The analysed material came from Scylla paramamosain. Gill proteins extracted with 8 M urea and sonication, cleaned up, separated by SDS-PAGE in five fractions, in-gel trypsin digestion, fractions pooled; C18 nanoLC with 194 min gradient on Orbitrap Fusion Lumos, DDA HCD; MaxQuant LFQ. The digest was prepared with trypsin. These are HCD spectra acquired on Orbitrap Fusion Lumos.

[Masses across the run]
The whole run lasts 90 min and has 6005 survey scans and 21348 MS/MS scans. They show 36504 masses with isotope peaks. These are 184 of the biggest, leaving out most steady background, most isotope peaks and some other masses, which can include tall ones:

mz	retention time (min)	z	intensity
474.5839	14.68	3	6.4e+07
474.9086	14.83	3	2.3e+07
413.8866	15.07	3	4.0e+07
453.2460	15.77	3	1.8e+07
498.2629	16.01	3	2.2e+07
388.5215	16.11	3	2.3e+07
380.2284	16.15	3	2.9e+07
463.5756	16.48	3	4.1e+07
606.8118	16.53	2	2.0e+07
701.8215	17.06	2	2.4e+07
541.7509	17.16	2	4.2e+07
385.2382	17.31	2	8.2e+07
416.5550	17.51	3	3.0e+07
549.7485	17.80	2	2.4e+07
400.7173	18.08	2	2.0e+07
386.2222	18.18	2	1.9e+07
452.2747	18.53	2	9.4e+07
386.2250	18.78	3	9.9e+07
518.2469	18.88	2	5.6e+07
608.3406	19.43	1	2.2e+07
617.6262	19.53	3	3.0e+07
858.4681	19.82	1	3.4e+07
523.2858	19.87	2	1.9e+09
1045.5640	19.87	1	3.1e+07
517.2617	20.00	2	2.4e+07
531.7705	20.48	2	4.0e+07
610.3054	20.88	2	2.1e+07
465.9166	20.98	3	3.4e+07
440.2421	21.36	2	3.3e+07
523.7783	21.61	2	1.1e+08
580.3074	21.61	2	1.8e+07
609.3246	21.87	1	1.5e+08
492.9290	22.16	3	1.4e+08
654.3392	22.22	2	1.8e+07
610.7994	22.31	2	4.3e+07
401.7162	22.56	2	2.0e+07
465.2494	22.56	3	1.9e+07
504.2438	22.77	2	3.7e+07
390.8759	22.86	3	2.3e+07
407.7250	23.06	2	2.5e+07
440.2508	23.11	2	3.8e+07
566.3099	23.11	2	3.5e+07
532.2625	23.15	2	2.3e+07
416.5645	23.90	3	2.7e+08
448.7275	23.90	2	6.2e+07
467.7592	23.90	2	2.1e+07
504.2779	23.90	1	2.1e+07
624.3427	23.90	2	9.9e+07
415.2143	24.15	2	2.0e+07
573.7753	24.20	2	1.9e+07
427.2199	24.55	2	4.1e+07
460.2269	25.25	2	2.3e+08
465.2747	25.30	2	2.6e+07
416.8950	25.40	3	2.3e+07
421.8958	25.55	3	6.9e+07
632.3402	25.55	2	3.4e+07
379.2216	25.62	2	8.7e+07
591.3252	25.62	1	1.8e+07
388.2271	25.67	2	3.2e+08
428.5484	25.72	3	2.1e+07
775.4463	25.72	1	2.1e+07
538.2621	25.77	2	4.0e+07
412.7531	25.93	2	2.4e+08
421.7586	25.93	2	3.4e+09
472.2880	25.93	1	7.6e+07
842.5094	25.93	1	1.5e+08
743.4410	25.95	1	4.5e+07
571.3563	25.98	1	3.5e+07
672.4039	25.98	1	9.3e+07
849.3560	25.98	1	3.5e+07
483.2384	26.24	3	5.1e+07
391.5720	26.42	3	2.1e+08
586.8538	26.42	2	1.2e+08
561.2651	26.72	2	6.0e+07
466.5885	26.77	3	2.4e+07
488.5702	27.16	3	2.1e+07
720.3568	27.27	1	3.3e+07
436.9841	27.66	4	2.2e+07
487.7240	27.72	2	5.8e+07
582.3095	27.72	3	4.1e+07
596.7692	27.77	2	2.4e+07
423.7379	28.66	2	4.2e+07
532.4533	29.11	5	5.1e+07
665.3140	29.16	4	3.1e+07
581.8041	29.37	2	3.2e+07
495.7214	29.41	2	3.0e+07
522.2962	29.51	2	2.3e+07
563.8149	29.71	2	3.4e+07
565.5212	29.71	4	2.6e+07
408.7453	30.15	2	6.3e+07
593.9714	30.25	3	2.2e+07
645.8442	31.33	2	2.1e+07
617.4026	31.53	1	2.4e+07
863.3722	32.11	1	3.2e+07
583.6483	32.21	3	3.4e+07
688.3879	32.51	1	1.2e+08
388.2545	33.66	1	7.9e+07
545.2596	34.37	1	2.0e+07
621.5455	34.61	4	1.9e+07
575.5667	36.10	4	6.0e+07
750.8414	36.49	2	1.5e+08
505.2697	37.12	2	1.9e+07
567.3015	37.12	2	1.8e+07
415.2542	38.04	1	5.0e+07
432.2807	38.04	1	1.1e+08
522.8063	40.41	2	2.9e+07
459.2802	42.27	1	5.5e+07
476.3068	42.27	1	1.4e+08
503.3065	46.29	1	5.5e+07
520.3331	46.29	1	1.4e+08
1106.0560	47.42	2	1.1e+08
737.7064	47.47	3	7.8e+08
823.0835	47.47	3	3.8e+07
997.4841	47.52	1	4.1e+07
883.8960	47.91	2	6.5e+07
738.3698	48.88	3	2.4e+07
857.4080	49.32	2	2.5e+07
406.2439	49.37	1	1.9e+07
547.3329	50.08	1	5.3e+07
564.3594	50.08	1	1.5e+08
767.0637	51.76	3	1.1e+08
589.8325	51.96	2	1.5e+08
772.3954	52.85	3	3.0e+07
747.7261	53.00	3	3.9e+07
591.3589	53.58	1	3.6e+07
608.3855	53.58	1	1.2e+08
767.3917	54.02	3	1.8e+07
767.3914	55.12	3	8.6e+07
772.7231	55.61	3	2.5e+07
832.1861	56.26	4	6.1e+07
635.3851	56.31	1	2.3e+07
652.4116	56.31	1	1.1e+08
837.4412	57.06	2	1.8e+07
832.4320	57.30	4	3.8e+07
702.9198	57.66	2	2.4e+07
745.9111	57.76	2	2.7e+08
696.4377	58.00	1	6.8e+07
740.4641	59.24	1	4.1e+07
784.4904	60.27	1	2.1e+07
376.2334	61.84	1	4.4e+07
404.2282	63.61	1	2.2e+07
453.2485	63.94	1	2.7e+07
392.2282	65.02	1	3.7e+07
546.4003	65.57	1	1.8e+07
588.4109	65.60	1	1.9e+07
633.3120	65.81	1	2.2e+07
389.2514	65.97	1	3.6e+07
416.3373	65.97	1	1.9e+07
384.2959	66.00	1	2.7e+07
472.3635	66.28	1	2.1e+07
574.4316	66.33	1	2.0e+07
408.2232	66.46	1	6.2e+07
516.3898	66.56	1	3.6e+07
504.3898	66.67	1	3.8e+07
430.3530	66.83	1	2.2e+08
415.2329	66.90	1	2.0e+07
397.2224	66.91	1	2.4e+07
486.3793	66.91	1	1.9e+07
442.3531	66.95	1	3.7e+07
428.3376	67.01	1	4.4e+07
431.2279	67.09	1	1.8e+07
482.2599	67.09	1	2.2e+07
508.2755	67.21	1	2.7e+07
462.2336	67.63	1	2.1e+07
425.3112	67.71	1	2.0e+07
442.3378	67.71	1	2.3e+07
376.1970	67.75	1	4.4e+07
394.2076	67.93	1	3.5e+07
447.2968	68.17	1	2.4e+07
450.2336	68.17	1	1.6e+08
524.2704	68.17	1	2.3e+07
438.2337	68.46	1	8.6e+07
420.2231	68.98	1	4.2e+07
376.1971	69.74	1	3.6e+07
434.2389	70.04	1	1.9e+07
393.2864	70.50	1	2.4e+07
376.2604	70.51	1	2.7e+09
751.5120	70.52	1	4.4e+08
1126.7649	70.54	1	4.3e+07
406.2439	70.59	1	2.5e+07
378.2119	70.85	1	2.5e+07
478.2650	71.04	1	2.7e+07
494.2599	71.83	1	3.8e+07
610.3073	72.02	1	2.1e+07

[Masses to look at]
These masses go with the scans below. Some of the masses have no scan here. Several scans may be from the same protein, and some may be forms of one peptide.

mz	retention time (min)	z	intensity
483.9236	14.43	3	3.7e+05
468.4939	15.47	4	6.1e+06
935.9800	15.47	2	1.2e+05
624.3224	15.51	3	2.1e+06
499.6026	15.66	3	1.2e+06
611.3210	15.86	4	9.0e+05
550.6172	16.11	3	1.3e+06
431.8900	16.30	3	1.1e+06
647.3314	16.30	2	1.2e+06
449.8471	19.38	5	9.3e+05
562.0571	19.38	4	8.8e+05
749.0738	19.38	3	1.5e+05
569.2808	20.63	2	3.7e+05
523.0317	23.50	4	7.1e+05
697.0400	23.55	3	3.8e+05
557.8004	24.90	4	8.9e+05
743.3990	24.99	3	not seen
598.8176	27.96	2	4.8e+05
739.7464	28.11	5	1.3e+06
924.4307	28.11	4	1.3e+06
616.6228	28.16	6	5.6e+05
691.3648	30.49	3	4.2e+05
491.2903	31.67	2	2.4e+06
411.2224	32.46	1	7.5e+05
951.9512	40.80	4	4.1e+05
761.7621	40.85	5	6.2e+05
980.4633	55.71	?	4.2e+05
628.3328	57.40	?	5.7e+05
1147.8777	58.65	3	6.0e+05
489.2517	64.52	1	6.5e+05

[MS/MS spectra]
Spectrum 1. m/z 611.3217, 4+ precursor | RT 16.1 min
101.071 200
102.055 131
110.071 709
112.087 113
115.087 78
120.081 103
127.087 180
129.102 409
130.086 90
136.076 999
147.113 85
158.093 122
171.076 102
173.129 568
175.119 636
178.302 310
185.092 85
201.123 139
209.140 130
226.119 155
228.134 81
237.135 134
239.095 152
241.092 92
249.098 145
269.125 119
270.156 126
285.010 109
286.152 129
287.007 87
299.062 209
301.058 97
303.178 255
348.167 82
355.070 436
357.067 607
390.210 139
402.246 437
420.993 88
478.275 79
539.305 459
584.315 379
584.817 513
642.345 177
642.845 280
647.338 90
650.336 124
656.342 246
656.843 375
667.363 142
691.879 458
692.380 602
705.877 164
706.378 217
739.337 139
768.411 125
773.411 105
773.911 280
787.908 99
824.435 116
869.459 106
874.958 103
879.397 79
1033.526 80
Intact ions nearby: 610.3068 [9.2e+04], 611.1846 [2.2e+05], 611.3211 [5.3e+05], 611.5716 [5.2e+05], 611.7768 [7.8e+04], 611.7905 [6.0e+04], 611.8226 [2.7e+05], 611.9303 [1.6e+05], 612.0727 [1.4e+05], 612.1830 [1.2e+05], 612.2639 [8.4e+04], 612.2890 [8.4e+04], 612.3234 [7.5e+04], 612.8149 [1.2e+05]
Identified fragments: 101.071 imm(Q), 110.071 imm(H), 112.087 imm(R-NH3), 136.076 imm(Y), 158.093 y1-NH3, 173.129 a2, 175.119 y1, 201.123 b2, 209.140 internal HV-CO, 228.134 internal VQ, 237.135 internal HV, 270.156 y4 2+, 286.152 y2-NH3, 303.178 y2, 402.246 y3, 478.275 b8 2+, 539.305 y4, 584.315 b10 2+, 584.817 b10 2+ isotope, 647.338 b12-H2O 2+, 650.336 y5-NH3, 656.342 b12 2+, 656.843 b12 2+ isotope, 667.363 y5, 705.877 b13 2+, 706.378 b13 2+ isotope, 768.411 y6, 869.459 y7
Candidate: TVSQRVQRPDGSVYTTQHVQR
Confidence: 99%
Alternative assignments: none

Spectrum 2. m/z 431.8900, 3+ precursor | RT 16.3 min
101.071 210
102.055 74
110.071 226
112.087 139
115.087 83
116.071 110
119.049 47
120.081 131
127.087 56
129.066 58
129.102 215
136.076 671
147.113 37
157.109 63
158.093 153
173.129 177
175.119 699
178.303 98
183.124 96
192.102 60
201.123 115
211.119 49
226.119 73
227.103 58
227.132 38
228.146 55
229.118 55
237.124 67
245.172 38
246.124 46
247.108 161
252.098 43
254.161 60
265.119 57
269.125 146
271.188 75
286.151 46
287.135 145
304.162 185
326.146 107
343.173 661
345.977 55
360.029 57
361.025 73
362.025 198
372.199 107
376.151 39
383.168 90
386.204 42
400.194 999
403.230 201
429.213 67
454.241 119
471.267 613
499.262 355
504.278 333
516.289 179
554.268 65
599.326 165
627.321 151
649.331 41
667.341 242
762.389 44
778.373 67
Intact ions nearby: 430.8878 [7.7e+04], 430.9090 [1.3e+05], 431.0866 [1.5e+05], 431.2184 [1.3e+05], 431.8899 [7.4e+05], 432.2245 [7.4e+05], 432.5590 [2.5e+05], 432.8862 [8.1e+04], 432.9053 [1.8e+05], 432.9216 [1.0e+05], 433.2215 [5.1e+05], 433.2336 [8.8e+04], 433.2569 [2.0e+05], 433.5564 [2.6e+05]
Identified fragments: 101.071 imm(Q), 102.055 imm(E), 112.087 imm(R-NH3), 136.076 imm(Y), 157.109 y1-H2O, 158.093 y1-NH3, 173.129 internal TV-CO, 175.119 y1, 201.123 internal TV, 211.119 b2-NH3, 228.146 b2, 229.118 internal VE, 237.124 internal YT-CO, 247.108 internal YT-H2O, 265.119 internal YT, 286.151 y2-H2O, 287.135 y2-NH3, 304.162 y2, 326.146 b3-NH3, 343.173 b3, 372.199 a4, 383.168 b4-NH3, 386.204 y3-NH3, 400.194 b4, 403.230 y3, 471.267 a5, 499.262 b5, 504.278 y4, 599.326 a6, 627.321 b6, 649.331 y5-H2O, 667.341 y5, 778.373 y6-NH3
Candidate: RADGVQYTVER
Confidence: 99%
Alternative assignments: none

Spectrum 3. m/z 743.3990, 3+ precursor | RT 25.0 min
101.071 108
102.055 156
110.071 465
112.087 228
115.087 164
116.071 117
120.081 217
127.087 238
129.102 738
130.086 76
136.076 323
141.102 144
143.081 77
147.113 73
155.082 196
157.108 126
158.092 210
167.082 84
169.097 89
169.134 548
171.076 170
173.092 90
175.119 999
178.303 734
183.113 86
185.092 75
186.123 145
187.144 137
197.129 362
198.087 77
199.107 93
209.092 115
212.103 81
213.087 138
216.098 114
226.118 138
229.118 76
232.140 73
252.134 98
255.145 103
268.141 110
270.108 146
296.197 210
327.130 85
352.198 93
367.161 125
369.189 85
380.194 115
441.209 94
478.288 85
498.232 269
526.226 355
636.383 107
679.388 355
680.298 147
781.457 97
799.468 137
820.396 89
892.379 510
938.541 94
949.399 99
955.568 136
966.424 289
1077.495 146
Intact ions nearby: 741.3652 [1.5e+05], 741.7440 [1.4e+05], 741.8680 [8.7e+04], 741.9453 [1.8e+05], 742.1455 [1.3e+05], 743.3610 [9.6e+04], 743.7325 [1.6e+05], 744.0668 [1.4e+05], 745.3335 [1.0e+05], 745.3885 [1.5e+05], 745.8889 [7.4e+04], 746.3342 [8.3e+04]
Identified fragments: 101.071 imm(Q), 102.055 imm(E), 112.087 imm(R-NH3), 157.108 y1-H2O, 158.092 y1-NH3, 175.119 y1, 252.134 internal PGP, 268.141 b2, 270.108 internal GPD, 296.197 internal VPV, 327.130 internal GPDG, 367.161 internal PGPD, 369.189 a3, 478.288 y8 2+, 498.232 a4, 526.226 b4, 680.298 b6, 892.379 b8, 938.541 y8-NH3, 949.399 b9, 955.568 y8, 1077.495 b10
Candidate: [-17.0265]-QREEPGPDGKPVPVVVETRR
Confidence: 90%
Alternative assignments: none

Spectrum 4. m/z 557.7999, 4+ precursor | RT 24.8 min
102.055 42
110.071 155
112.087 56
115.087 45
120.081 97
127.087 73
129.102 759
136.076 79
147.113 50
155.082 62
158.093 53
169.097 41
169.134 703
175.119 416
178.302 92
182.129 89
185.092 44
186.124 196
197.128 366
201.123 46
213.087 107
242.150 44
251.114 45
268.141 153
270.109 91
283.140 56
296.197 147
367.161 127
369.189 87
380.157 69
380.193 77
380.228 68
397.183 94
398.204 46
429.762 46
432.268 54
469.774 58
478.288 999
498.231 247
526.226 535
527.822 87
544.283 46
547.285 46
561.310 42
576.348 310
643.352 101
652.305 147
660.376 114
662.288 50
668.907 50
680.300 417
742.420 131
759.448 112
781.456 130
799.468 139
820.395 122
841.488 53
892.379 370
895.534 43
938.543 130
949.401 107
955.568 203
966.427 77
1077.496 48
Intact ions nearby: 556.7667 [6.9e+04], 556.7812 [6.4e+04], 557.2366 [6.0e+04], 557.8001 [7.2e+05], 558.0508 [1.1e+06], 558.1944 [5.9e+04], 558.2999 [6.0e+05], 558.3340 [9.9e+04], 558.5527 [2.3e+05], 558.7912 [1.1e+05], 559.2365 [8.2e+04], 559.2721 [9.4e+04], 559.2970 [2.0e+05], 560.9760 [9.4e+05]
The same neutral mass as scan 3, at another charge and at about the same time. Shared peaks include that scan's b4, b6, b8, b9, b10, y1, y8 and y8 2+.
Identified fragments: 102.055 imm(E), 112.087 imm(R-NH3), 127.087 internal PG-CO, 155.082 internal PG, 158.093 y1-NH3, 169.134 internal PV-CO, 175.119 y1, 185.092 internal PD-CO, 186.124 internal GK, 197.128 internal PV, 213.087 internal PD, 251.114 b2-NH3, 268.141 b2, 270.109 internal GPD, 296.197 internal VPV, 367.161 internal PGPD, 369.189 a3, 380.157 b3-NH3, 380.228 y6 2+, 397.183 b3, 398.204 internal PDGK, 429.762 y7 2+, 432.268 y3, 469.774 y8-NH3 2+, 478.288 y8 2+, 498.231 a4, 526.226 b4, 527.822 y9 2+, 544.283 y4-NH3, 561.310 y4, 576.348 y10 2+, 643.352 y5-NH3, 652.305 a6, 660.376 y5, 662.288 b6-H2O, 668.907 y12 2+, 680.300 b6, 742.420 y6-NH3, 759.448 y6, 841.488 y7-NH3, 892.379 b8, 938.543 y8-NH3, 949.401 b9, 955.568 y8, 1077.496 b10
Candidate: [-17.0265]-QREEPGPDGKPVPVVVETRR
Confidence: 99%
Alternative assignments: none

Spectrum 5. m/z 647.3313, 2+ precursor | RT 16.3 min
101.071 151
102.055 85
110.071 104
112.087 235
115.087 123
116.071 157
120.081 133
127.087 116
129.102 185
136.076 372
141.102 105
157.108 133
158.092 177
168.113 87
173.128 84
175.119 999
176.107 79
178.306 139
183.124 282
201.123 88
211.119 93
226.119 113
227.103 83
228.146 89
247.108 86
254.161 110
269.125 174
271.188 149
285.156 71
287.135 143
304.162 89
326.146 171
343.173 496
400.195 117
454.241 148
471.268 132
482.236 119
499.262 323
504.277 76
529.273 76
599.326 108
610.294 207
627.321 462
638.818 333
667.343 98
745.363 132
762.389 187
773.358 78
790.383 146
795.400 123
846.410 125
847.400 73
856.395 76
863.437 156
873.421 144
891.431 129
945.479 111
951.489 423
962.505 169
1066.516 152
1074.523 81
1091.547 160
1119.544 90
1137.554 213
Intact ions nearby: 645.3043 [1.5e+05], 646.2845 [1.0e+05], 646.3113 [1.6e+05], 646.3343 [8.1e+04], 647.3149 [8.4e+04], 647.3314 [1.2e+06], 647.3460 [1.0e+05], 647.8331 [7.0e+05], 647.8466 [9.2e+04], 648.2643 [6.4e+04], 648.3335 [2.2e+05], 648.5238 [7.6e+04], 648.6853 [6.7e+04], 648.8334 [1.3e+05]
The same neutral mass as scan 2, at another charge and at about the same time. The peaks in common include scan 2's b3, b4, b5, b6, y1, y2, y4 and y5.
Identified fragments: 101.071 imm(Q), 102.055 imm(E), 112.087 imm(R-NH3), 136.076 imm(Y), 157.108 y1-H2O, 158.092 y1-NH3, 173.128 internal TV-CO, 175.119 y1, 201.123 internal TV, 211.119 b2-NH3, 228.146 b2, 285.156 internal GVQ, 287.135 y2-NH3, 304.162 y2, 326.146 b3-NH3, 343.173 b3, 400.195 b4, 471.268 a5, 482.236 b5-NH3, 499.262 b5, 504.277 y4, 599.326 a6, 610.294 b6-NH3, 627.321 b6, 638.818 parent-NH3 2+, 667.343 y5, 762.389 a7, 773.358 b7-NH3, 790.383 b7, 795.400 y6, 863.437 a8, 873.421 b8-H2O, 891.431 b8, 951.489 y8, 1066.516 y9, 1091.547 a10, 1119.544 b10, 1137.554 y10
Candidate: RADGVQYTVER
Confidence: 99%
Alternative assignments: none

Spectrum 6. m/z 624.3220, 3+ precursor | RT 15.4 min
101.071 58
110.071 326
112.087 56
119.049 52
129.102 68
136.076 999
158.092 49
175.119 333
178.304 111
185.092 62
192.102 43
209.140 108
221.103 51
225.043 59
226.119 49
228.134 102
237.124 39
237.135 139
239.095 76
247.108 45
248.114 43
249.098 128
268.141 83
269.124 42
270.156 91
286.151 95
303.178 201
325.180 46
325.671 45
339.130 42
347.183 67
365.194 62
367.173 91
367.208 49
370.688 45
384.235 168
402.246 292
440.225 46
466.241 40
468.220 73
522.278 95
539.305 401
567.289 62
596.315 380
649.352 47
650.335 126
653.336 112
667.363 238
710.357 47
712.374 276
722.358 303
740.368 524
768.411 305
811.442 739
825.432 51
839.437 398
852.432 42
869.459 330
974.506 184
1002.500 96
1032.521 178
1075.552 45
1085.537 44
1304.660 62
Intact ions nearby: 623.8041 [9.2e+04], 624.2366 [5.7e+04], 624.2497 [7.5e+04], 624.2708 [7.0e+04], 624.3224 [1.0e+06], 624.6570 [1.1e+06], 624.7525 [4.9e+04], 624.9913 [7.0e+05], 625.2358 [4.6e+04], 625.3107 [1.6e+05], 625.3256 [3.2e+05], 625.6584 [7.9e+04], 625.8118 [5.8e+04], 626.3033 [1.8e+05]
Against scan 1, this peptide measures about 571.31 Da lighter. Shared peaks include scan 1's y1, y2, y3, y4, y4 2+, y5, y6 and y7. Moved by the same mass, divided by the ion's charge: that scan's b12 2+ to 370.688 (b7 2+ here).
Identified fragments: 101.071 imm(Q), 110.071 imm(H), 112.087 imm(R-NH3), 136.076 imm(Y), 158.092 y1-NH3, 175.119 y1, 209.140 internal HV-CO, 228.134 b2, 237.135 internal HV, 270.156 y4 2+, 286.151 y2-NH3, 303.178 y2, 325.671 y5-NH3 2+, 365.194 internal QHV, 367.173 internal TQH, 367.208 b3-NH3, 370.688 b7 2+, 384.235 b3, 402.246 y3, 466.241 internal TQHV, 468.220 internal TTQH, 522.278 y4-NH3, 539.305 y4, 596.315 b5, 650.335 y5-NH3, 653.336 b6, 667.363 y5, 712.374 a7, 722.358 b7-H2O, 740.368 b7, 768.411 y6, 811.442 a8, 839.437 b8, 852.432 y7-NH3, 869.459 y7, 974.506 a9, 1002.500 b9, 1032.521 y8, 1085.537 b10-H2O
Candidate: VQRPDGSVYTTQHVQR
Confidence: 99%
Alternative assignments: none

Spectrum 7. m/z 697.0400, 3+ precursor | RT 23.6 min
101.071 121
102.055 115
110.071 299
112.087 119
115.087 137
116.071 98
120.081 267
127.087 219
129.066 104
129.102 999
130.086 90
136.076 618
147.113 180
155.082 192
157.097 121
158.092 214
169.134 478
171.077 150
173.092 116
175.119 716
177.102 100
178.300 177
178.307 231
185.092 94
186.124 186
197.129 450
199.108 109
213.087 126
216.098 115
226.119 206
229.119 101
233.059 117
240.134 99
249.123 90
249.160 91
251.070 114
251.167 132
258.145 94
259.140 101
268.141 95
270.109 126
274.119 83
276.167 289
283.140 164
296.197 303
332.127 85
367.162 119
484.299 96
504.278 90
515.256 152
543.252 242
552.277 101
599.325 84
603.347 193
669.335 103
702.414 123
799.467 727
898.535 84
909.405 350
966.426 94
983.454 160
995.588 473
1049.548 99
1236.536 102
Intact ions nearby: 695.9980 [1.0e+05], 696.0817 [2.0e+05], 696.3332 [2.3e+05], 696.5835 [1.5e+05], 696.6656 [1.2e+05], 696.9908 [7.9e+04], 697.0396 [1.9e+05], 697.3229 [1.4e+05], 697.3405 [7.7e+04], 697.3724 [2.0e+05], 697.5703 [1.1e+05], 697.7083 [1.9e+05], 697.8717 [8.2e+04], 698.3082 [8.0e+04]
Identified fragments: 101.071 a1, 102.055 imm(E), 112.087 imm(R-NH3), 158.092 y1-NH3, 175.119 y1, 259.140 y2-NH3, 268.141 b2-NH3, 270.109 internal GPD, 276.167 y2, 296.197 internal VPV, 367.162 internal PGPD, 504.278 y4, 515.256 a4, 543.252 b4, 552.277 internal PGPDGK, 603.347 y5, 702.414 y6, 799.467 y7, 898.535 y8, 909.405 b8, 966.426 b9, 995.588 y9
Candidate: QREEPGPDGKPVPVVVETR
Confidence: 99%
Alternative assignments: none

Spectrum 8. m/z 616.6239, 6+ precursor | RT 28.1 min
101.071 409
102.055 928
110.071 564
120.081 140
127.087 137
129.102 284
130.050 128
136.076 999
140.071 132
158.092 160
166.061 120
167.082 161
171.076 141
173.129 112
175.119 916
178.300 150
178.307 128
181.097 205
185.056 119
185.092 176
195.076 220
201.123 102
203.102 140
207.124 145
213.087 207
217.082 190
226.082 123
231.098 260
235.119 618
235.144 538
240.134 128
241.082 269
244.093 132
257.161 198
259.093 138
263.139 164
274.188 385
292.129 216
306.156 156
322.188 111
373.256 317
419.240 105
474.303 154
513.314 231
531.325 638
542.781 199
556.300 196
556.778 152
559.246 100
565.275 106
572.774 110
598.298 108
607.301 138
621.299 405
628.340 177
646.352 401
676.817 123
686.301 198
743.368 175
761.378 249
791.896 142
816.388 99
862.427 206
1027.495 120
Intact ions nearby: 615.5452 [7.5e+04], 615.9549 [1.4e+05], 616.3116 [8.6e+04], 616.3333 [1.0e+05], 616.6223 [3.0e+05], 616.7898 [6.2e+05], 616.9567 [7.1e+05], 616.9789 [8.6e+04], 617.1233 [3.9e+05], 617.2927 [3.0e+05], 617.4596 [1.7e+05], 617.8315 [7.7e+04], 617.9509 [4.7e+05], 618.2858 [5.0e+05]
Identified fragments: 101.071 imm(Q), 102.055 imm(E), 110.071 imm(H), 136.076 imm(Y), 158.092 y1-NH3, 173.129 internal TV-CO, 175.119 y1, 201.123 internal TV, 203.102 internal ET-CO, 207.124 internal PH-CO, 213.087 internal ET-H2O, 217.082 internal TD, 226.082 internal EN-H2O, 231.098 internal ET, 235.119 internal PH, 235.144 a2, 241.082 internal EE-H2O, 244.093 internal EN, 257.161 y2-NH3, 259.093 internal EE, 263.139 b2, 274.188 y2, 292.129 internal YQ, 306.156 internal PHA, 322.188 internal HAL, 373.256 y3, 419.240 internal PHAL, 474.303 y4, 513.314 y5-H2O, 531.325 y5, 556.300 internal PHALH, 607.301 b5-H2O, 628.340 y6-H2O, 646.352 y6, 743.368 y7-H2O, 761.378 y7, 816.388 b15 2+, 862.427 y8
Candidate: VYQPHALHPHGAGHEILDENETEEETDDGTVVR
Confidence: 90%
Alternative assignments: none

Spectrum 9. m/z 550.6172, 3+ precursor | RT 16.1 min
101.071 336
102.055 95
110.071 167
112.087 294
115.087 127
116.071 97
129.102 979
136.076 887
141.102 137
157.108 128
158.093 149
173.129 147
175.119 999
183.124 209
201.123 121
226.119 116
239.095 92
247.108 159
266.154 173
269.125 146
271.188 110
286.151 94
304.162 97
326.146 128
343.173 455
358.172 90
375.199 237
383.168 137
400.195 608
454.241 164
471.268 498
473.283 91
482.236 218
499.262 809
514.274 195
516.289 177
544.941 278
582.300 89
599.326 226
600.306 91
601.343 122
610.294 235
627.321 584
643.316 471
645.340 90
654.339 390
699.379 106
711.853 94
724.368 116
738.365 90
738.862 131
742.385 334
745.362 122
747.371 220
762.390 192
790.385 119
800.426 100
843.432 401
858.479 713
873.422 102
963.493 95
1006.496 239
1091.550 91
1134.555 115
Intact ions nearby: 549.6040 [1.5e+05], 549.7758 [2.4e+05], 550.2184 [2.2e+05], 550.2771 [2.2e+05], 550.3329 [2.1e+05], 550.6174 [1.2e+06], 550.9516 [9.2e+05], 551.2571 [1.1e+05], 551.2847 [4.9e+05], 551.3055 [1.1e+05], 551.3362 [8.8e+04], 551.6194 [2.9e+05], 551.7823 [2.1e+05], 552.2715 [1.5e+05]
Relative to scan 2, the neutral mass is about 356.18 Da heavier. Shared peaks include that scan's b3, b4, b5, b6, y1 and y2.
Identified fragments: 101.071 imm(Q), 102.055 imm(E), 112.087 imm(R-NH3), 136.076 imm(Y), 157.108 y1-H2O, 158.093 y1-NH3, 173.129 internal TV-CO, 175.119 y1, 201.123 internal TV, 266.154 y4 2+, 286.151 y2-H2O, 304.162 y2, 326.146 b3-NH3, 343.173 b3, 358.172 y3-NH3, 375.199 y3, 383.168 b4-NH3, 400.195 b4, 471.268 a5, 482.236 b5-NH3, 499.262 b5, 514.274 y4-NH3, 544.941 parent-NH3 3+, 599.326 a6, 610.294 b6-NH3, 627.321 b6, 643.316 y5-NH3, 645.340 y11-H2O 2+, 654.339 y11 2+, 711.853 y12 2+, 738.365 b13 2+, 738.862 y13-NH3 2+, 742.385 y6-NH3, 747.371 y13 2+, 762.390 a7, 790.385 b7, 843.432 y7-NH3, 873.422 b8-H2O, 1006.496 y8-NH3, 1134.555 y9-NH3
Candidate: RADGVQYTVERAER
Confidence: 99%
Alternative assignments: none

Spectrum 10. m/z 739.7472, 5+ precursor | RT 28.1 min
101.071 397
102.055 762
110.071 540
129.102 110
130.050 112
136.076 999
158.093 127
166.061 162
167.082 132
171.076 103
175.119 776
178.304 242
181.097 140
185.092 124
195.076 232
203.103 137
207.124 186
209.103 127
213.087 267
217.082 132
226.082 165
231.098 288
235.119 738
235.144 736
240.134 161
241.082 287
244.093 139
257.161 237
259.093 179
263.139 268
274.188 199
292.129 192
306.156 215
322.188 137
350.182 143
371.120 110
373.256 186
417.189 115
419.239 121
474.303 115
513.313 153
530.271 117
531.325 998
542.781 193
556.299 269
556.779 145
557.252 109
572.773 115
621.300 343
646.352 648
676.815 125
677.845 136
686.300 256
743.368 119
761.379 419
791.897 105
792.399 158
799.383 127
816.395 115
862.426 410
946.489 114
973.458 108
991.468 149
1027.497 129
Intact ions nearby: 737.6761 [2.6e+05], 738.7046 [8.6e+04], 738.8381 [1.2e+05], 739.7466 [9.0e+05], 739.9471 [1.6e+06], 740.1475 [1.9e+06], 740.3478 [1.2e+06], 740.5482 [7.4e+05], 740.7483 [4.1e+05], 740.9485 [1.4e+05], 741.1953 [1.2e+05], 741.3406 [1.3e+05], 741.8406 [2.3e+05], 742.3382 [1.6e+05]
The same neutral mass as scan 8, at another charge and at about the same time. Recurring here: that scan's y1, y2, y3, y4, y5, y6, y7 and y8.
Identified fragments: 101.071 imm(Q), 102.055 imm(E), 110.071 imm(H), 136.076 imm(Y), 158.093 y1-NH3, 175.119 y1, 203.103 internal ET-CO, 207.124 internal PH-CO, 209.103 internal HA, 213.087 internal ET-H2O, 217.082 internal TD, 226.082 internal EN-H2O, 231.098 internal ET, 235.119 internal PH, 235.144 a2, 241.082 internal EE-H2O, 244.093 internal EN, 257.161 y2-NH3, 259.093 internal EE, 263.139 b2, 274.188 y2, 292.129 internal YQ, 306.156 internal PHA, 322.188 internal HAL, 373.256 y3, 419.239 internal PHAL, 474.303 y4, 513.313 y5-H2O, 531.325 y5, 556.299 internal PHALH, 646.352 y6, 743.368 y7-H2O, 761.379 y7, 792.399 b7-NH3, 816.395 b15 2+, 862.426 y8, 946.489 b8, 973.458 y9-H2O, 991.468 y9
Candidate: VYQPHALHPHGAGHEILDENETEEETDDGTVVR
Confidence: 90%
Alternative assignments: none

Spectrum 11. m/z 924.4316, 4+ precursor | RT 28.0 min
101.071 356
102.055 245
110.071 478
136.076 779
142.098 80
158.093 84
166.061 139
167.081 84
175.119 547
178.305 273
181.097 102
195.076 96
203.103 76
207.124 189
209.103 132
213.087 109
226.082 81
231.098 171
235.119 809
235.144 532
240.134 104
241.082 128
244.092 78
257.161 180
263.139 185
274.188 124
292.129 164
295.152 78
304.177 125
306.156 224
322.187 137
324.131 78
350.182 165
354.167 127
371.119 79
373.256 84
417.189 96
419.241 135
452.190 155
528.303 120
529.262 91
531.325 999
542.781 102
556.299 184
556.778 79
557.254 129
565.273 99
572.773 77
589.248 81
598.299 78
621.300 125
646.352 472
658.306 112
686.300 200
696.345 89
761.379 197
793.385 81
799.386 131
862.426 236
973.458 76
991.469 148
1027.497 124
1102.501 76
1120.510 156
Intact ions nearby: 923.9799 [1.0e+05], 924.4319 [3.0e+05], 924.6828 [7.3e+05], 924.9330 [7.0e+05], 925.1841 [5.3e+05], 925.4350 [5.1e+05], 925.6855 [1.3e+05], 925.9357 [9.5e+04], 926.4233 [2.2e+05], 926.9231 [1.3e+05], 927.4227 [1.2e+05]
The same neutral mass as scan 10, at another charge and at about the same time. Shared peaks include that scan's y1, y2, y3, y5, y6, y7, y8 and y9.
Identified fragments: 101.071 imm(Q), 102.055 imm(E), 110.071 imm(H), 136.076 imm(Y), 158.093 y1-NH3, 175.119 y1, 203.103 internal ET-CO, 207.124 internal PH-CO, 209.103 internal HA, 213.087 internal ET-H2O, 226.082 internal EN-H2O, 231.098 internal ET, 235.119 internal PH, 235.144 a2, 244.092 internal EN, 257.161 y2-NH3, 263.139 b2, 274.188 y2, 292.129 internal YQ, 306.156 internal PHA, 322.187 internal HAL, 324.131 internal GHE, 373.256 y3, 419.241 internal PHAL, 531.325 y5, 556.299 internal PHALH, 557.254 internal PHGAGH, 646.352 y6, 696.345 b6, 761.379 y7, 862.426 y8, 973.458 y9-H2O, 991.469 y9, 1102.501 y10-H2O, 1120.510 y10
Candidate: VYQPHALHPHGAGHEILDENETEEETDDGTVVR
Confidence: 90%
Alternative assignments: none

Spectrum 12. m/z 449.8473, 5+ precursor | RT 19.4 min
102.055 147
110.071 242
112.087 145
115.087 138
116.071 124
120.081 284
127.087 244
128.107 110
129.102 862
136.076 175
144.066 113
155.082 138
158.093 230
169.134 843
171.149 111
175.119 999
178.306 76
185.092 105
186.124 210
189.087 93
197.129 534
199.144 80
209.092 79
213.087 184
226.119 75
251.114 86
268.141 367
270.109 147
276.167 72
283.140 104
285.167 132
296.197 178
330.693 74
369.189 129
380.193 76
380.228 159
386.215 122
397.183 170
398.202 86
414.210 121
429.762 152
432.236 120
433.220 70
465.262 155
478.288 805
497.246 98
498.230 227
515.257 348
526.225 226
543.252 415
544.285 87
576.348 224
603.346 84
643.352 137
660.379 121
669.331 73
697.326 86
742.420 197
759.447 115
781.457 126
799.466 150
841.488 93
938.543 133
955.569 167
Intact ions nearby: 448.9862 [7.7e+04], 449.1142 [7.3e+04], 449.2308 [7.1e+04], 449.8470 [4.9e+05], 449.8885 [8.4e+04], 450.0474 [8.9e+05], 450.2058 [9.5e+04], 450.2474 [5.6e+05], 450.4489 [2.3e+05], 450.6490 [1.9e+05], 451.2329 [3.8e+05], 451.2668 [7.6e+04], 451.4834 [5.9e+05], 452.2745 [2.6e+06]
Compared with scan 3, this peptide measures about 17.02 Da heavier. Recurring here: scan 3's y1, y8 and y8 2+. Moved by the same mass: that scan's b2 to 285.167, b4 to 543.252, b6 to 697.326.
Identified fragments: 102.055 imm(E), 112.087 imm(R-NH3), 127.087 internal PG-CO, 155.082 internal PG, 158.093 y1-NH3, 169.134 internal PV-CO, 171.149 internal VV-CO, 175.119 y1, 185.092 internal PD-CO, 186.124 internal GK, 197.129 internal PV, 199.144 internal VV, 213.087 internal PD, 268.141 b2-NH3, 270.109 internal GPD, 285.167 b2, 296.197 internal VPV, 330.693 y5 2+, 380.228 y6 2+, 386.215 a3, 397.183 b3-NH3, 398.202 internal PDGK, 414.210 b3, 429.762 y7 2+, 478.288 y8 2+, 515.257 a4, 526.225 b4-NH3, 543.252 b4, 544.285 y4-NH3, 576.348 y10 2+, 643.352 y5-NH3, 660.379 y5, 669.331 a6, 697.326 b6, 742.420 y6-NH3, 759.447 y6, 841.488 y7-NH3, 938.543 y8-NH3, 955.569 y8
Candidate: QREEPGPDGKPVPVVVETRR
Confidence: 99%
Alternative assignments: none

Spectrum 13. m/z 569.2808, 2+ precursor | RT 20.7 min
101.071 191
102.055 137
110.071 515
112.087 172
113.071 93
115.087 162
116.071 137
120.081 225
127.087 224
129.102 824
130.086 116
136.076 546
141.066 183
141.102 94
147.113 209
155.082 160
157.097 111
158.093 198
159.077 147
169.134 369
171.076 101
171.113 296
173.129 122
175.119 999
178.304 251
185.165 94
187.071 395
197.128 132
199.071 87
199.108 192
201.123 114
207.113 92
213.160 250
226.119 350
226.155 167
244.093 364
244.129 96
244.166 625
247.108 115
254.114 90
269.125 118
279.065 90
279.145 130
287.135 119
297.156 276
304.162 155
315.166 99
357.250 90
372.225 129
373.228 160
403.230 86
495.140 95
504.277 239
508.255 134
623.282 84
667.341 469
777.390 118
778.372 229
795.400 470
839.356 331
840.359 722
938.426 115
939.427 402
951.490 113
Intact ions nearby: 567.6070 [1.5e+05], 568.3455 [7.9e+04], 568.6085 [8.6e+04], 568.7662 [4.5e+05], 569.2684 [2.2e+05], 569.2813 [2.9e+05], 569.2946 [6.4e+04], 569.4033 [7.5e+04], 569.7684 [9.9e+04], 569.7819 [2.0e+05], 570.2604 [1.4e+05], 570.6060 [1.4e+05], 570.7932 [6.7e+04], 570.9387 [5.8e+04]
Against scan 5, this peptide measures about 156.10 Da lighter. Shared peaks include that scan's y1, y2, y4, y5, y6 and y8. Moved by the same mass: scan 5's b3 to 187.071 (b2 here), b4 to 244.093 (b3 here).
Identified fragments: 101.071 imm(Q), 102.055 imm(E), 112.087 imm(R-NH3), 136.076 imm(Y), 158.093 y1-NH3, 159.077 a2, 175.119 y1, 187.071 b2, 244.093 b3, 287.135 y2-NH3, 304.162 y2, 403.230 y3, 504.277 y4, 667.341 y5, 777.390 y6-H2O, 778.372 y6-NH3, 795.400 y6, 951.490 y8
Candidate: ADGVQYTVER
Confidence: 99%
Alternative assignments: none

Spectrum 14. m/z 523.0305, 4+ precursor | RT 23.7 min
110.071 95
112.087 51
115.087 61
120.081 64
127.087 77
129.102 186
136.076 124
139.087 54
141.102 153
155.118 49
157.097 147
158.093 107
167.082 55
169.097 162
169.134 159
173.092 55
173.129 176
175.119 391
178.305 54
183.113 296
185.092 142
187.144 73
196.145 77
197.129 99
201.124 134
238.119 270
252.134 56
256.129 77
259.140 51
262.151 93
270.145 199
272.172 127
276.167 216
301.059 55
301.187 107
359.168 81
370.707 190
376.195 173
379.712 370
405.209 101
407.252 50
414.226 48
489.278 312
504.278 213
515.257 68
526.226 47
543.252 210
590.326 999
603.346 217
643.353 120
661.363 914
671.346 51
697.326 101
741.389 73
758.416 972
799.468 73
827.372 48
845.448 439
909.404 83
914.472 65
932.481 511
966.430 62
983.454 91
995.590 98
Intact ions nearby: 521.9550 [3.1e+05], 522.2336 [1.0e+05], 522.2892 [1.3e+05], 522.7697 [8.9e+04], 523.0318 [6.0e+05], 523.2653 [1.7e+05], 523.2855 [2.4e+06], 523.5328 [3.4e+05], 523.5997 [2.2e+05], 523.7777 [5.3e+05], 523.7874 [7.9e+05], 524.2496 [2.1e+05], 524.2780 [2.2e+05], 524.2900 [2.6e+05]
Same neutral mass as scan 7, in a different charge state and at about the same time. The peaks in common include scan 7's b8, b9, y1, y2, y4, y5, y7 and y9.
Identified fragments: 112.087 imm(R-NH3), 158.093 y1-NH3, 175.119 y1, 259.140 y2-NH3, 276.167 y2, 405.209 y3, 504.278 y4, 515.257 a4, 526.226 b4-NH3, 543.252 b4, 603.346 y5, 697.326 b6, 799.468 y7, 909.404 b8, 966.430 b9, 995.590 y9
Candidate: QREEPGPDGKPVPVVVETR
Confidence: 99%
Alternative assignments: none
Probably mixed in: LSSPATLNSR/2 at m/z 523.29, with 201.124 b2, 262.151 y2, 376.195 y3, 489.278 y4, 590.326 y5, 661.363 y6, 758.416 y7, 845.448 y8, 932.481 y9

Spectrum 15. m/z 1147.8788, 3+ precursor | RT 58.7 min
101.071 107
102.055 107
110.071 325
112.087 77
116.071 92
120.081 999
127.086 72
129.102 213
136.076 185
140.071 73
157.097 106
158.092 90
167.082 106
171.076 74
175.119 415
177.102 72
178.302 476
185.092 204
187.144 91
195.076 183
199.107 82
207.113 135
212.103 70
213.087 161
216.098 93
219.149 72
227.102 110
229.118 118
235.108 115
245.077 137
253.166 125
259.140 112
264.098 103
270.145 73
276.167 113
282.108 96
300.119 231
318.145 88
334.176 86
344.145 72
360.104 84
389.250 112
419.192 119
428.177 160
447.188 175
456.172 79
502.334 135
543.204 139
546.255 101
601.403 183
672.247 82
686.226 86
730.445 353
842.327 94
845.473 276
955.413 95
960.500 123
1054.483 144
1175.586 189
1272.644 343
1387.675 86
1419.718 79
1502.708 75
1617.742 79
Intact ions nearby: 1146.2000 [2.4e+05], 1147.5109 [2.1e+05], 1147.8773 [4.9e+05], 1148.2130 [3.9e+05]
Identified fragments: 101.071 imm(Q), 102.055 a1, 112.087 imm(R-NH3), 120.081 imm(F), 157.097 internal PS-CO, 158.092 y1-NH3, 167.082 internal PS-H2O, 175.119 y1, 185.092 internal PS, 199.107 internal PE-CO, 207.113 internal SF-CO, 213.087 b2-H2O, 216.098 internal SQ, 227.102 internal PE, 229.118 internal EV, 235.108 internal SF, 245.077 internal DE, 259.140 y2-NH3, 276.167 y2, 300.119 b3-H2O, 334.176 internal SFV, 344.145 internal DEV, 360.104 internal DDE, 389.250 y3, 428.177 internal PSQD, 447.188 b4-H2O, 456.172 internal PEGGD, 502.334 y4, 543.204 internal PSQDD, 546.255 b5-H2O, 601.403 y5, 672.247 internal PSQDDE, 730.445 y6, 845.473 y7, 960.500 y8, 1175.586 y10, 1387.675 b13, 1419.718 y12, 1502.708 b14, 1617.742 b15
Candidate: ETSFVVIRPEGGDDDEAGFFPSQDDEVLLTR via the M+1 peak
Confidence: 90%
Alternative assignments: none

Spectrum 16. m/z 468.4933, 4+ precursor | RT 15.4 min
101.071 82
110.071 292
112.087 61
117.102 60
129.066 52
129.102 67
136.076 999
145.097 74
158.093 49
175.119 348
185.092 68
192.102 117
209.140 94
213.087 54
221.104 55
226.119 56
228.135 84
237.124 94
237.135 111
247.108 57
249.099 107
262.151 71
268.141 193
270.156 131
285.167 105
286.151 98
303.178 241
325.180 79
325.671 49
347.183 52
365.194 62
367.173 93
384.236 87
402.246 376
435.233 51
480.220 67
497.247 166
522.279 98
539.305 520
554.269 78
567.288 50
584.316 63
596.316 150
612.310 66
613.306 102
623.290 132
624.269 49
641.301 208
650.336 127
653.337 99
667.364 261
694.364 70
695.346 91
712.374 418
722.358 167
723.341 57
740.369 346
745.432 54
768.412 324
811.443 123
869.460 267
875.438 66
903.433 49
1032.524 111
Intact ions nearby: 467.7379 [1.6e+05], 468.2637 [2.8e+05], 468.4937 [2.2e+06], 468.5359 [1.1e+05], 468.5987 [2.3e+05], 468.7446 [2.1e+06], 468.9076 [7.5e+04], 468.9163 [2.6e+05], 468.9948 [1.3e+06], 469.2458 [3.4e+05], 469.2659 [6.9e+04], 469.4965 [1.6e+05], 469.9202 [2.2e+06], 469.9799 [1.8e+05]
The same neutral mass as scan 6, in a different charge state and at about the same time. The peaks in common include scan 6's y2, y3, y4, y4 2+, y5, y6, y7 and y8.
Identified fragments: 101.071 imm(Q), 110.071 imm(H), 112.087 imm(R-NH3), 136.076 imm(Y), 158.093 y1-NH3, 175.119 y1, 185.092 internal PD-CO, 209.140 internal HV-CO, 213.087 internal PD, 228.135 b2, 237.135 internal HV, 270.156 y4 2+, 285.167 y2-H2O, 286.151 y2-NH3, 303.178 y2, 325.671 y5-NH3 2+, 365.194 internal QHV, 367.173 internal TQH, 384.236 b3, 402.246 y3, 435.233 y7 2+, 497.247 internal QRPD, 522.279 y4-NH3, 539.305 y4, 596.316 b5, 650.336 y5-NH3, 653.337 b6, 667.364 y5, 712.374 a7, 722.358 b7-H2O, 723.341 b7-NH3, 740.369 b7, 768.412 y6, 869.460 y7, 1032.524 y8
Candidate: VQRPDGSVYTTQHVQR
Confidence: 99%
Alternative assignments: none

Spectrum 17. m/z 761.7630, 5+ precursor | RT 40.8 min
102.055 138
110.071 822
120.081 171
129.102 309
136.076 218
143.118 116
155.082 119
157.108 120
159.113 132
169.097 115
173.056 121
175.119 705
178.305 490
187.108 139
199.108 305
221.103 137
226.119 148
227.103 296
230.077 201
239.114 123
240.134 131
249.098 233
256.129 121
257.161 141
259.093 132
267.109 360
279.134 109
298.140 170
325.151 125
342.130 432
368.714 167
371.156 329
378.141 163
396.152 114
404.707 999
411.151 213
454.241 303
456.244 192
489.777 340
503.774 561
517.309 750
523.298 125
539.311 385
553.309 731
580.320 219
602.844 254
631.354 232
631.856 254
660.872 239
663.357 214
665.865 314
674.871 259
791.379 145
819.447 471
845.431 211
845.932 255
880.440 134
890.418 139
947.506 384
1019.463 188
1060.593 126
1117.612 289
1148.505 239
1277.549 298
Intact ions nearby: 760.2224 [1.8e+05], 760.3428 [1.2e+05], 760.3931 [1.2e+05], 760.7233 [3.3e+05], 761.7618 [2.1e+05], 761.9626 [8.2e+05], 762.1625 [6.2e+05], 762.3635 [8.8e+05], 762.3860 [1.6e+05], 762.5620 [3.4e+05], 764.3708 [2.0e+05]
Identified fragments: 102.055 imm(E), 110.071 imm(H), 155.082 internal PG, 157.108 y1-H2O, 159.113 internal SV-CO, 169.097 internal SV-H2O, 173.056 internal DG, 175.119 y1, 187.108 internal SV, 199.108 internal PE-CO, 227.103 internal PE, 239.114 internal EH-CO, 249.098 internal EH-H2O, 257.161 y2-NH3, 259.093 internal EE, 267.109 internal EH, 342.130 internal PED, 371.156 internal GSPE, 378.141 internal EEH-H2O, 396.152 internal EEH, 404.707 b7 2+, 454.241 b8 2+, 503.774 b9 2+, 517.309 y5, 553.309 b10 2+, 602.844 b11 2+, 631.354 b12 2+, 631.856 b12 2+ isotope, 665.865 b13-H2O 2+, 674.871 b13 2+, 791.379 b7-NH3, 845.431 b16 2+, 845.932 b16 2+ isotope, 880.440 b17-NH3 2+, 890.418 y8, 1019.463 y9, 1148.505 y10, 1277.549 y11
Candidate: RPGRPEDVVVVGSPEDSVVSAEEHEEEEEDGSVVR
Confidence: 90%
Alternative assignments: none

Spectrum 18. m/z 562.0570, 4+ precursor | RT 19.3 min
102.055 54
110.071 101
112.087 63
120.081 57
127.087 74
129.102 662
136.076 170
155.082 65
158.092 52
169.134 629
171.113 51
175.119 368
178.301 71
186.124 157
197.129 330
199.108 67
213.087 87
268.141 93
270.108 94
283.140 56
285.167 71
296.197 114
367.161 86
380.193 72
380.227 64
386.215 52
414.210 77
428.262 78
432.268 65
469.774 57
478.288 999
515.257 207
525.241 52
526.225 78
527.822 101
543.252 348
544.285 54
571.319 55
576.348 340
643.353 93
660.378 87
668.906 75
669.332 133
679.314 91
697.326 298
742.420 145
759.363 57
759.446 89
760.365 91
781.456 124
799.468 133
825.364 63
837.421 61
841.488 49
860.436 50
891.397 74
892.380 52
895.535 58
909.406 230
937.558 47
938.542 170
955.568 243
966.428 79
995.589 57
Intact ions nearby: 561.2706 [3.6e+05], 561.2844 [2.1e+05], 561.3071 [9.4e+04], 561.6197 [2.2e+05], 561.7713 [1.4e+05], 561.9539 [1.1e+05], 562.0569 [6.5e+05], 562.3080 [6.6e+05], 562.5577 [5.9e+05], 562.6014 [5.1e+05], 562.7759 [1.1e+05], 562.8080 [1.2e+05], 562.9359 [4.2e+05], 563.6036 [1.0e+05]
Same neutral mass as scan 12, at another charge and at about the same time. Shared peaks include scan 12's b6, y1, y5, y6, y6 2+, y8, y8 2+ and y10 2+.
Identified fragments: 102.055 imm(E), 112.087 imm(R-NH3), 127.087 internal PG-CO, 155.082 internal PG, 158.092 y1-NH3, 169.134 internal PV-CO, 175.119 y1, 186.124 internal GK, 197.129 internal PV, 213.087 internal PD, 268.141 b2-NH3, 270.108 internal GPD, 285.167 b2, 296.197 internal VPV, 367.161 internal PGPD, 380.227 y6 2+, 386.215 a3, 414.210 b3, 432.268 y3, 469.774 y8-NH3 2+, 478.288 y8 2+, 515.257 a4, 525.241 b4-H2O, 526.225 b4-NH3, 527.822 y9 2+, 543.252 b4, 544.285 y4-NH3, 576.348 y10 2+, 643.353 y5-NH3, 660.378 y5, 668.906 y12 2+, 669.332 a6, 679.314 b6-H2O, 697.326 b6, 742.420 y6-NH3, 759.446 y6, 841.488 y7-NH3, 891.397 b8-H2O, 892.380 b8-NH3, 909.406 b8, 937.558 y8-H2O, 938.542 y8-NH3, 955.568 y8, 966.428 b9
Candidate: QREEPGPDGKPVPVVVETRR
Confidence: 99%
Alternative assignments: none

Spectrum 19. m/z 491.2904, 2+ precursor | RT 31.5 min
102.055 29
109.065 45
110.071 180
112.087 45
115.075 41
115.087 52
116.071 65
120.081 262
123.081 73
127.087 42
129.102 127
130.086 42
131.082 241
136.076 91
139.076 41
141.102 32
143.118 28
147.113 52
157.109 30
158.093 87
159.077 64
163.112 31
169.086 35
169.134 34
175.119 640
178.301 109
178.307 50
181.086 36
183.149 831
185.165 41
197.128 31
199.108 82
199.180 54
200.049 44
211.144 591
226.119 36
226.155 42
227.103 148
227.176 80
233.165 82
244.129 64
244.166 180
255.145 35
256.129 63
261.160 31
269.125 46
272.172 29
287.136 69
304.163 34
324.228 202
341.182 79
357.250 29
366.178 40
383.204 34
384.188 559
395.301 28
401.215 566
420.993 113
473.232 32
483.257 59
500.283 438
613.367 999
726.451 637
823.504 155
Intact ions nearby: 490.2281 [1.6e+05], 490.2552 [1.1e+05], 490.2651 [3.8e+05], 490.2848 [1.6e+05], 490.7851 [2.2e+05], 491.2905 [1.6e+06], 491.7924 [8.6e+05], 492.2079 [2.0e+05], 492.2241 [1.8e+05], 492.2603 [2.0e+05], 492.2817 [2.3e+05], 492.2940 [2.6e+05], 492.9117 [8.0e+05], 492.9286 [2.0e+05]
Identified fragments: 102.055 imm(E), 112.087 imm(R-NH3), 131.082 a2, 157.109 y1-H2O, 158.093 y1-NH3, 159.077 b2, 169.134 internal VP-CO, 175.119 y1, 183.149 internal PL-CO, 197.128 internal VP, 199.108 internal PE-CO, 199.180 internal LL-CO, 211.144 internal PL, 227.103 internal PE, 227.176 internal LL, 256.129 b3, 287.136 y2-NH3, 304.163 y2, 324.228 internal PLL, 383.204 y3-H2O, 384.188 y3-NH3, 401.215 y3, 483.257 y4-NH3, 500.283 y4, 613.367 y5, 726.451 y6, 823.504 y7
Candidate: SAPLLVPER
Confidence: 99%
Alternative assignments: none

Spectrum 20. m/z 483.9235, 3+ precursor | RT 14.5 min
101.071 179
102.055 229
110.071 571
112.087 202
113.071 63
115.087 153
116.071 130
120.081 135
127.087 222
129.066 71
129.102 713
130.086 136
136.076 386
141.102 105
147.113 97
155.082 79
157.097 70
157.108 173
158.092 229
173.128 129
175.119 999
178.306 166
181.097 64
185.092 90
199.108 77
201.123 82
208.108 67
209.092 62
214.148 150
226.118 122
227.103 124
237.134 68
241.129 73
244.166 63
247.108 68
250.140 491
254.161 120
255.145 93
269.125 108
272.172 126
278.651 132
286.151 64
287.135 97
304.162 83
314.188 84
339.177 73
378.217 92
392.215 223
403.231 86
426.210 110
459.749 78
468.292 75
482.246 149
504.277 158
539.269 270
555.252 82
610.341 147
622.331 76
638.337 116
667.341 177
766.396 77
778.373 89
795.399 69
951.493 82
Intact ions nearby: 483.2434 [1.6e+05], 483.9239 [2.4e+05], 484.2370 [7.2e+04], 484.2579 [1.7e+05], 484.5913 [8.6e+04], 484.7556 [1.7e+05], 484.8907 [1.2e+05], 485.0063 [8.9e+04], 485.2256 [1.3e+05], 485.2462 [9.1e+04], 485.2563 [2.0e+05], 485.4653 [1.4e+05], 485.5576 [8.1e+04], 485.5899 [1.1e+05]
Relative to scan 2, the neutral mass is about 156.10 Da heavier. Recurring here: scan 2's y1, y2, y3, y4 and y5.
Identified fragments: 101.071 imm(Q), 102.055 imm(E), 112.087 imm(R-NH3), 129.102 internal GV-CO, 136.076 imm(Y), 157.097 internal GV, 157.108 b2 2+, 158.092 y1-NH3, 173.128 internal TV-CO, 175.119 y1, 201.123 internal TV, 250.140 b4 2+, 278.651 b5 2+, 286.151 y2-H2O, 287.135 y2-NH3, 304.162 y2, 392.215 b7 2+, 403.231 y3, 482.246 b4-NH3, 504.277 y4, 539.269 b5-NH3, 667.341 y5, 766.396 b7-NH3, 778.373 y6-NH3, 795.399 y6, 951.493 y8
Candidate: RRADGVQYTVER
Confidence: 99%
Alternative assignments: none

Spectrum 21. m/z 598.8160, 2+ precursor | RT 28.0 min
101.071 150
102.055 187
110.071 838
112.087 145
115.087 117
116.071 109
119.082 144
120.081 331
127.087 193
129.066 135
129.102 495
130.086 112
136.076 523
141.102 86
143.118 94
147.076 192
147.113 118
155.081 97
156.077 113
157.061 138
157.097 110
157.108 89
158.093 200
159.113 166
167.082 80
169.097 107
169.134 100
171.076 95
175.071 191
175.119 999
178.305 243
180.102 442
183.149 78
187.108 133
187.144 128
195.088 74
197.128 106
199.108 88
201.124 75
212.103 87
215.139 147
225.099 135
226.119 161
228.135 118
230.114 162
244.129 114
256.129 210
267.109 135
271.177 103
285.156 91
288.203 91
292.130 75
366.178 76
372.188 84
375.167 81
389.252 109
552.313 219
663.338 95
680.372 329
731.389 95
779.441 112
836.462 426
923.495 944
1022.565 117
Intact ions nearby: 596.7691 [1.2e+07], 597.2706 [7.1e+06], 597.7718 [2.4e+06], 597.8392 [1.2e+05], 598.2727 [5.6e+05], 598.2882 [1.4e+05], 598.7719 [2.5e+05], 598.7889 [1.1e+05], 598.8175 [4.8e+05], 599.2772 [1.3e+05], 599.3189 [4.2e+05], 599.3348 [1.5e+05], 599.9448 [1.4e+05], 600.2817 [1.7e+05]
Identified fragments: 101.071 imm(Q), 112.087 imm(R-NH3), 129.102 internal GV-CO, 136.076 imm(Y), 147.076 a2, 157.061 b2-H2O, 157.097 internal GV, 157.108 y1-H2O, 158.093 y1-NH3, 159.113 internal SV-CO, 169.097 internal SV-H2O, 175.071 b2, 175.119 y1, 187.108 internal SV, 187.144 internal TL-CO, 197.128 internal TL-H2O, 215.139 internal TL, 226.119 internal VSG-H2O, 228.135 internal VQ, 244.129 internal VSG, 256.129 b3-H2O, 271.177 y2-NH3, 285.156 internal GVQ, 288.203 y2, 292.130 internal QY, 372.188 internal SGVQ, 389.252 y3, 552.313 y4, 680.372 y5, 779.441 y6, 836.462 y7, 923.495 y8, 1022.565 y9
Candidate: SSVSGVQYTLR
Confidence: 99%
Alternative assignments: none

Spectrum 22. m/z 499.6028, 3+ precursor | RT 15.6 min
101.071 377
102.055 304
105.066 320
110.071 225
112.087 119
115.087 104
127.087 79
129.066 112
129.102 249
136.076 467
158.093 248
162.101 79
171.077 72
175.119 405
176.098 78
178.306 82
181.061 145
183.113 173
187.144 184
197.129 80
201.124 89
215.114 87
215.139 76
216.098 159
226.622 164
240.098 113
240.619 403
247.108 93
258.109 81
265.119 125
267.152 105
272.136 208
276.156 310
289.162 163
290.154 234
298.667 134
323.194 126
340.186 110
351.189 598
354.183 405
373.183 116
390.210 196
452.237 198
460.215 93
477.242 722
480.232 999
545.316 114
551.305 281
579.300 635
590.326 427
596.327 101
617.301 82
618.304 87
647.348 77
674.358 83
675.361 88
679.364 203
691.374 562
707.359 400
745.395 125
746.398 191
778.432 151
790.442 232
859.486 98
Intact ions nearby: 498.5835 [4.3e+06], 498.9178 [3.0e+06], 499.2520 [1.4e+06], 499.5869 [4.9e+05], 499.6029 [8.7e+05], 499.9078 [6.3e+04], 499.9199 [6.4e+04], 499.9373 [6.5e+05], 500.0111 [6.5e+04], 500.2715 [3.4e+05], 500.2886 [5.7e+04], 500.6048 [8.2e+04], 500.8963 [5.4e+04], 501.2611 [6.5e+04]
Identified fragments: 101.071 imm(Q), 102.055 imm(E), 110.071 imm(H), 112.087 imm(R-NH3), 158.093 y1-NH3, 175.119 y1, 176.098 b3 2+, 183.113 internal VT-H2O, 187.144 internal TL-CO, 197.129 internal TL-H2O, 201.124 internal VT, 215.114 y2-NH3, 215.139 internal TL, 216.098 internal TGG, 240.619 b4 2+, 272.136 y3-NH3, 289.162 y3, 290.154 b5 2+, 323.194 a3, 351.189 b3, 354.183 b6 2+, 373.183 y4-NH3, 390.210 y4, 452.237 a4, 460.215 y5-NH3, 477.242 y5, 480.232 b4, 551.305 a5, 579.300 b5, 590.326 y6, 679.364 a6, 691.374 y7, 707.359 b6, 790.442 y8
Candidate: RGHEVQVTLSTGGR
Confidence: 99%
Alternative assignments: none

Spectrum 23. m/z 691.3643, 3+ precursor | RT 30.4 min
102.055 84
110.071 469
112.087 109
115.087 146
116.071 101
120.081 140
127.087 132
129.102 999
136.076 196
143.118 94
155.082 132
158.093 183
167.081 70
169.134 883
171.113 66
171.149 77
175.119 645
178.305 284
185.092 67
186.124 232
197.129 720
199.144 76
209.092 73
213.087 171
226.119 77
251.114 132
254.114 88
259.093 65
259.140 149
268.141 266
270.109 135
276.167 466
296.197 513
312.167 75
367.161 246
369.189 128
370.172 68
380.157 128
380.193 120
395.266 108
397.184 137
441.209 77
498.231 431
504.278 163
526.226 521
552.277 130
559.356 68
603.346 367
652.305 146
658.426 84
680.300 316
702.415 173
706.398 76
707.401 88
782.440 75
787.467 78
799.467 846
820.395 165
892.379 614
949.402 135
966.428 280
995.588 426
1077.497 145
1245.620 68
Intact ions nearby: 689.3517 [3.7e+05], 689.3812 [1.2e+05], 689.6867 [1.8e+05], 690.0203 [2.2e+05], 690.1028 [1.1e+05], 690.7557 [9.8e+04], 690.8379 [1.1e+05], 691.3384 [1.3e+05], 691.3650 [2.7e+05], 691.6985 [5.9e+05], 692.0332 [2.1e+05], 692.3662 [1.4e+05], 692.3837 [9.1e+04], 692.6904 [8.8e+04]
Compared with scan 14, this peptide measures about 17.02 Da lighter. Shared peaks include scan 14's y1, y2, y4, y5, y7 and y9. Shifted by that mass: scan 14's b4 to 526.226, b6 to 680.300, b8 to 892.379, b9 to 949.402.
Identified fragments: 102.055 imm(E), 112.087 imm(R-NH3), 127.087 internal PG-CO, 155.082 internal PG, 158.093 y1-NH3, 169.134 internal PV-CO, 171.149 internal VV-CO, 175.119 y1, 185.092 internal PD-CO, 186.124 internal GK, 197.129 internal PV, 199.144 internal VV, 213.087 internal PD, 251.114 b2-NH3, 259.093 internal EE, 259.140 y2-NH3, 268.141 b2, 270.109 internal GPD, 276.167 y2, 296.197 internal VPV, 367.161 internal PGPD, 369.189 a3, 380.157 b3-NH3, 395.266 internal VPVV, 397.184 b3, 498.231 a4, 504.278 y4, 526.226 b4, 552.277 internal PGPDGK, 603.346 y5, 652.305 a6, 680.300 b6, 702.415 y6, 782.440 y7-NH3, 799.467 y7, 892.379 b8, 949.402 b9, 995.588 y9, 1077.497 b10
Candidate: [-17.0265]-QREEPGPDGKPVPVVVETR
Confidence: 99%
Alternative assignments: none

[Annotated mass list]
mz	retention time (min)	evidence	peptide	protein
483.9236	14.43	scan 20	RRADGVQYTVER	Calponin-homology (CH) domain-containing protein (A0AAW0SWZ8)
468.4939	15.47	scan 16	VQRPDGSVYTTQHVQR	Calponin-homology (CH) domain-containing protein (A0AAW0SWZ8)
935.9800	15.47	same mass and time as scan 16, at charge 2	VQRPDGSVYTTQHVQR	Calponin-homology (CH) domain-containing protein (A0AAW0SWZ8)
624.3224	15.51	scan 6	VQRPDGSVYTTQHVQR	Calponin-homology (CH) domain-containing protein (A0AAW0SWZ8)
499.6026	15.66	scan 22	RGHEVQVTLSTGGR	Calponin-homology (CH) domain-containing protein (A0AAW0SWZ8)
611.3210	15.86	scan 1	TVSQRVQRPDGSVYTTQHVQR	Calponin-homology (CH) domain-containing protein (A0AAW0SWZ8)
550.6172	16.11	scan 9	RADGVQYTVERAER	Calponin-homology (CH) domain-containing protein (A0AAW0SWZ8)
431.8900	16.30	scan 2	RADGVQYTVER	Calponin-homology (CH) domain-containing protein (A0AAW0SWZ8)
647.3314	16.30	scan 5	RADGVQYTVER	Calponin-homology (CH) domain-containing protein (A0AAW0SWZ8)
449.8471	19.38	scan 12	QREEPGPDGKPVPVVVETRR	Calponin-homology (CH) domain-containing protein (A0AAW0SWZ8)
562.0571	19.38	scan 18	QREEPGPDGKPVPVVVETRR	Calponin-homology (CH) domain-containing protein (A0AAW0SWZ8)
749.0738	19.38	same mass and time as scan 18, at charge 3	QREEPGPDGKPVPVVVETRR	Calponin-homology (CH) domain-containing protein (A0AAW0SWZ8)
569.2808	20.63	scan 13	ADGVQYTVER	Calponin-homology (CH) domain-containing protein (A0AAW0SWZ8)
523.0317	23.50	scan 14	QREEPGPDGKPVPVVVETR	Calponin-homology (CH) domain-containing protein (A0AAW0SWZ8)
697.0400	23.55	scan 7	QREEPGPDGKPVPVVVETR	Calponin-homology (CH) domain-containing protein (A0AAW0SWZ8)
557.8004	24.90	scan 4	[-17.0265]-QREEPGPDGKPVPVVVETRR	Calponin-homology (CH) domain-containing protein (A0AAW0SWZ8)
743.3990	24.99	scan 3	[-17.0265]-QREEPGPDGKPVPVVVETRR	Calponin-homology (CH) domain-containing protein (A0AAW0SWZ8)
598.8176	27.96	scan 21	SSVSGVQYTLR	Calponin-homology (CH) domain-containing protein (A0AAW0SWZ8)
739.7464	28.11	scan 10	VYQPHALHPHGAGHEILDENETEEETDDGTVVR	Calponin-homology (CH) domain-containing protein (A0AAW0SWZ8)
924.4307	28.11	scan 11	VYQPHALHPHGAGHEILDENETEEETDDGTVVR	Calponin-homology (CH) domain-containing protein (A0AAW0SWZ8)
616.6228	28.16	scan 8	VYQPHALHPHGAGHEILDENETEEETDDGTVVR	Calponin-homology (CH) domain-containing protein (A0AAW0SWZ8)
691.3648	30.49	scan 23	[-17.0265]-QREEPGPDGKPVPVVVETR	Calponin-homology (CH) domain-containing protein (A0AAW0SWZ8)
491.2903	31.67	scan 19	SAPLLVPER	Calponin-homology (CH) domain-containing protein (A0AAW0SWZ8)
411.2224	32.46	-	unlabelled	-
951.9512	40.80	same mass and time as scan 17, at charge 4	RPGRPEDVVVVGSPEDSVVSAEEHEEEEEDGSVVR	Calponin-homology (CH) domain-containing protein (A0AAW0SWZ8)
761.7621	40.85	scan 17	RPGRPEDVVVVGSPEDSVVSAEEHEEEEEDGSVVR	Calponin-homology (CH) domain-containing protein (A0AAW0SWZ8)
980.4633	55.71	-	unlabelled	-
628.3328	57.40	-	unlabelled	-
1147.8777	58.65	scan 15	ETSFVVIRPEGGDDDEAGFFPSQDDEVLLTR via the M+1 peak	Calponin-homology (CH) domain-containing protein (A0AAW0SWZ8)
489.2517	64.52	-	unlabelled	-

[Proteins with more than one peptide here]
- Scans 1, 2, 3, 4, 5, 6, 7, 8, 9, 10, 11, 12, 13, 14, 15, 16, 17, 18, 19, 20, 21, 22 and 23: 14 peptides of Calponin-homology (CH) domain-containing protein (O3P69_019218, A0AAW0SWZ8). These scans cover residues 813-823, 828-881, 923-937, 941-989 and 1011-1070 of its 3357 residues.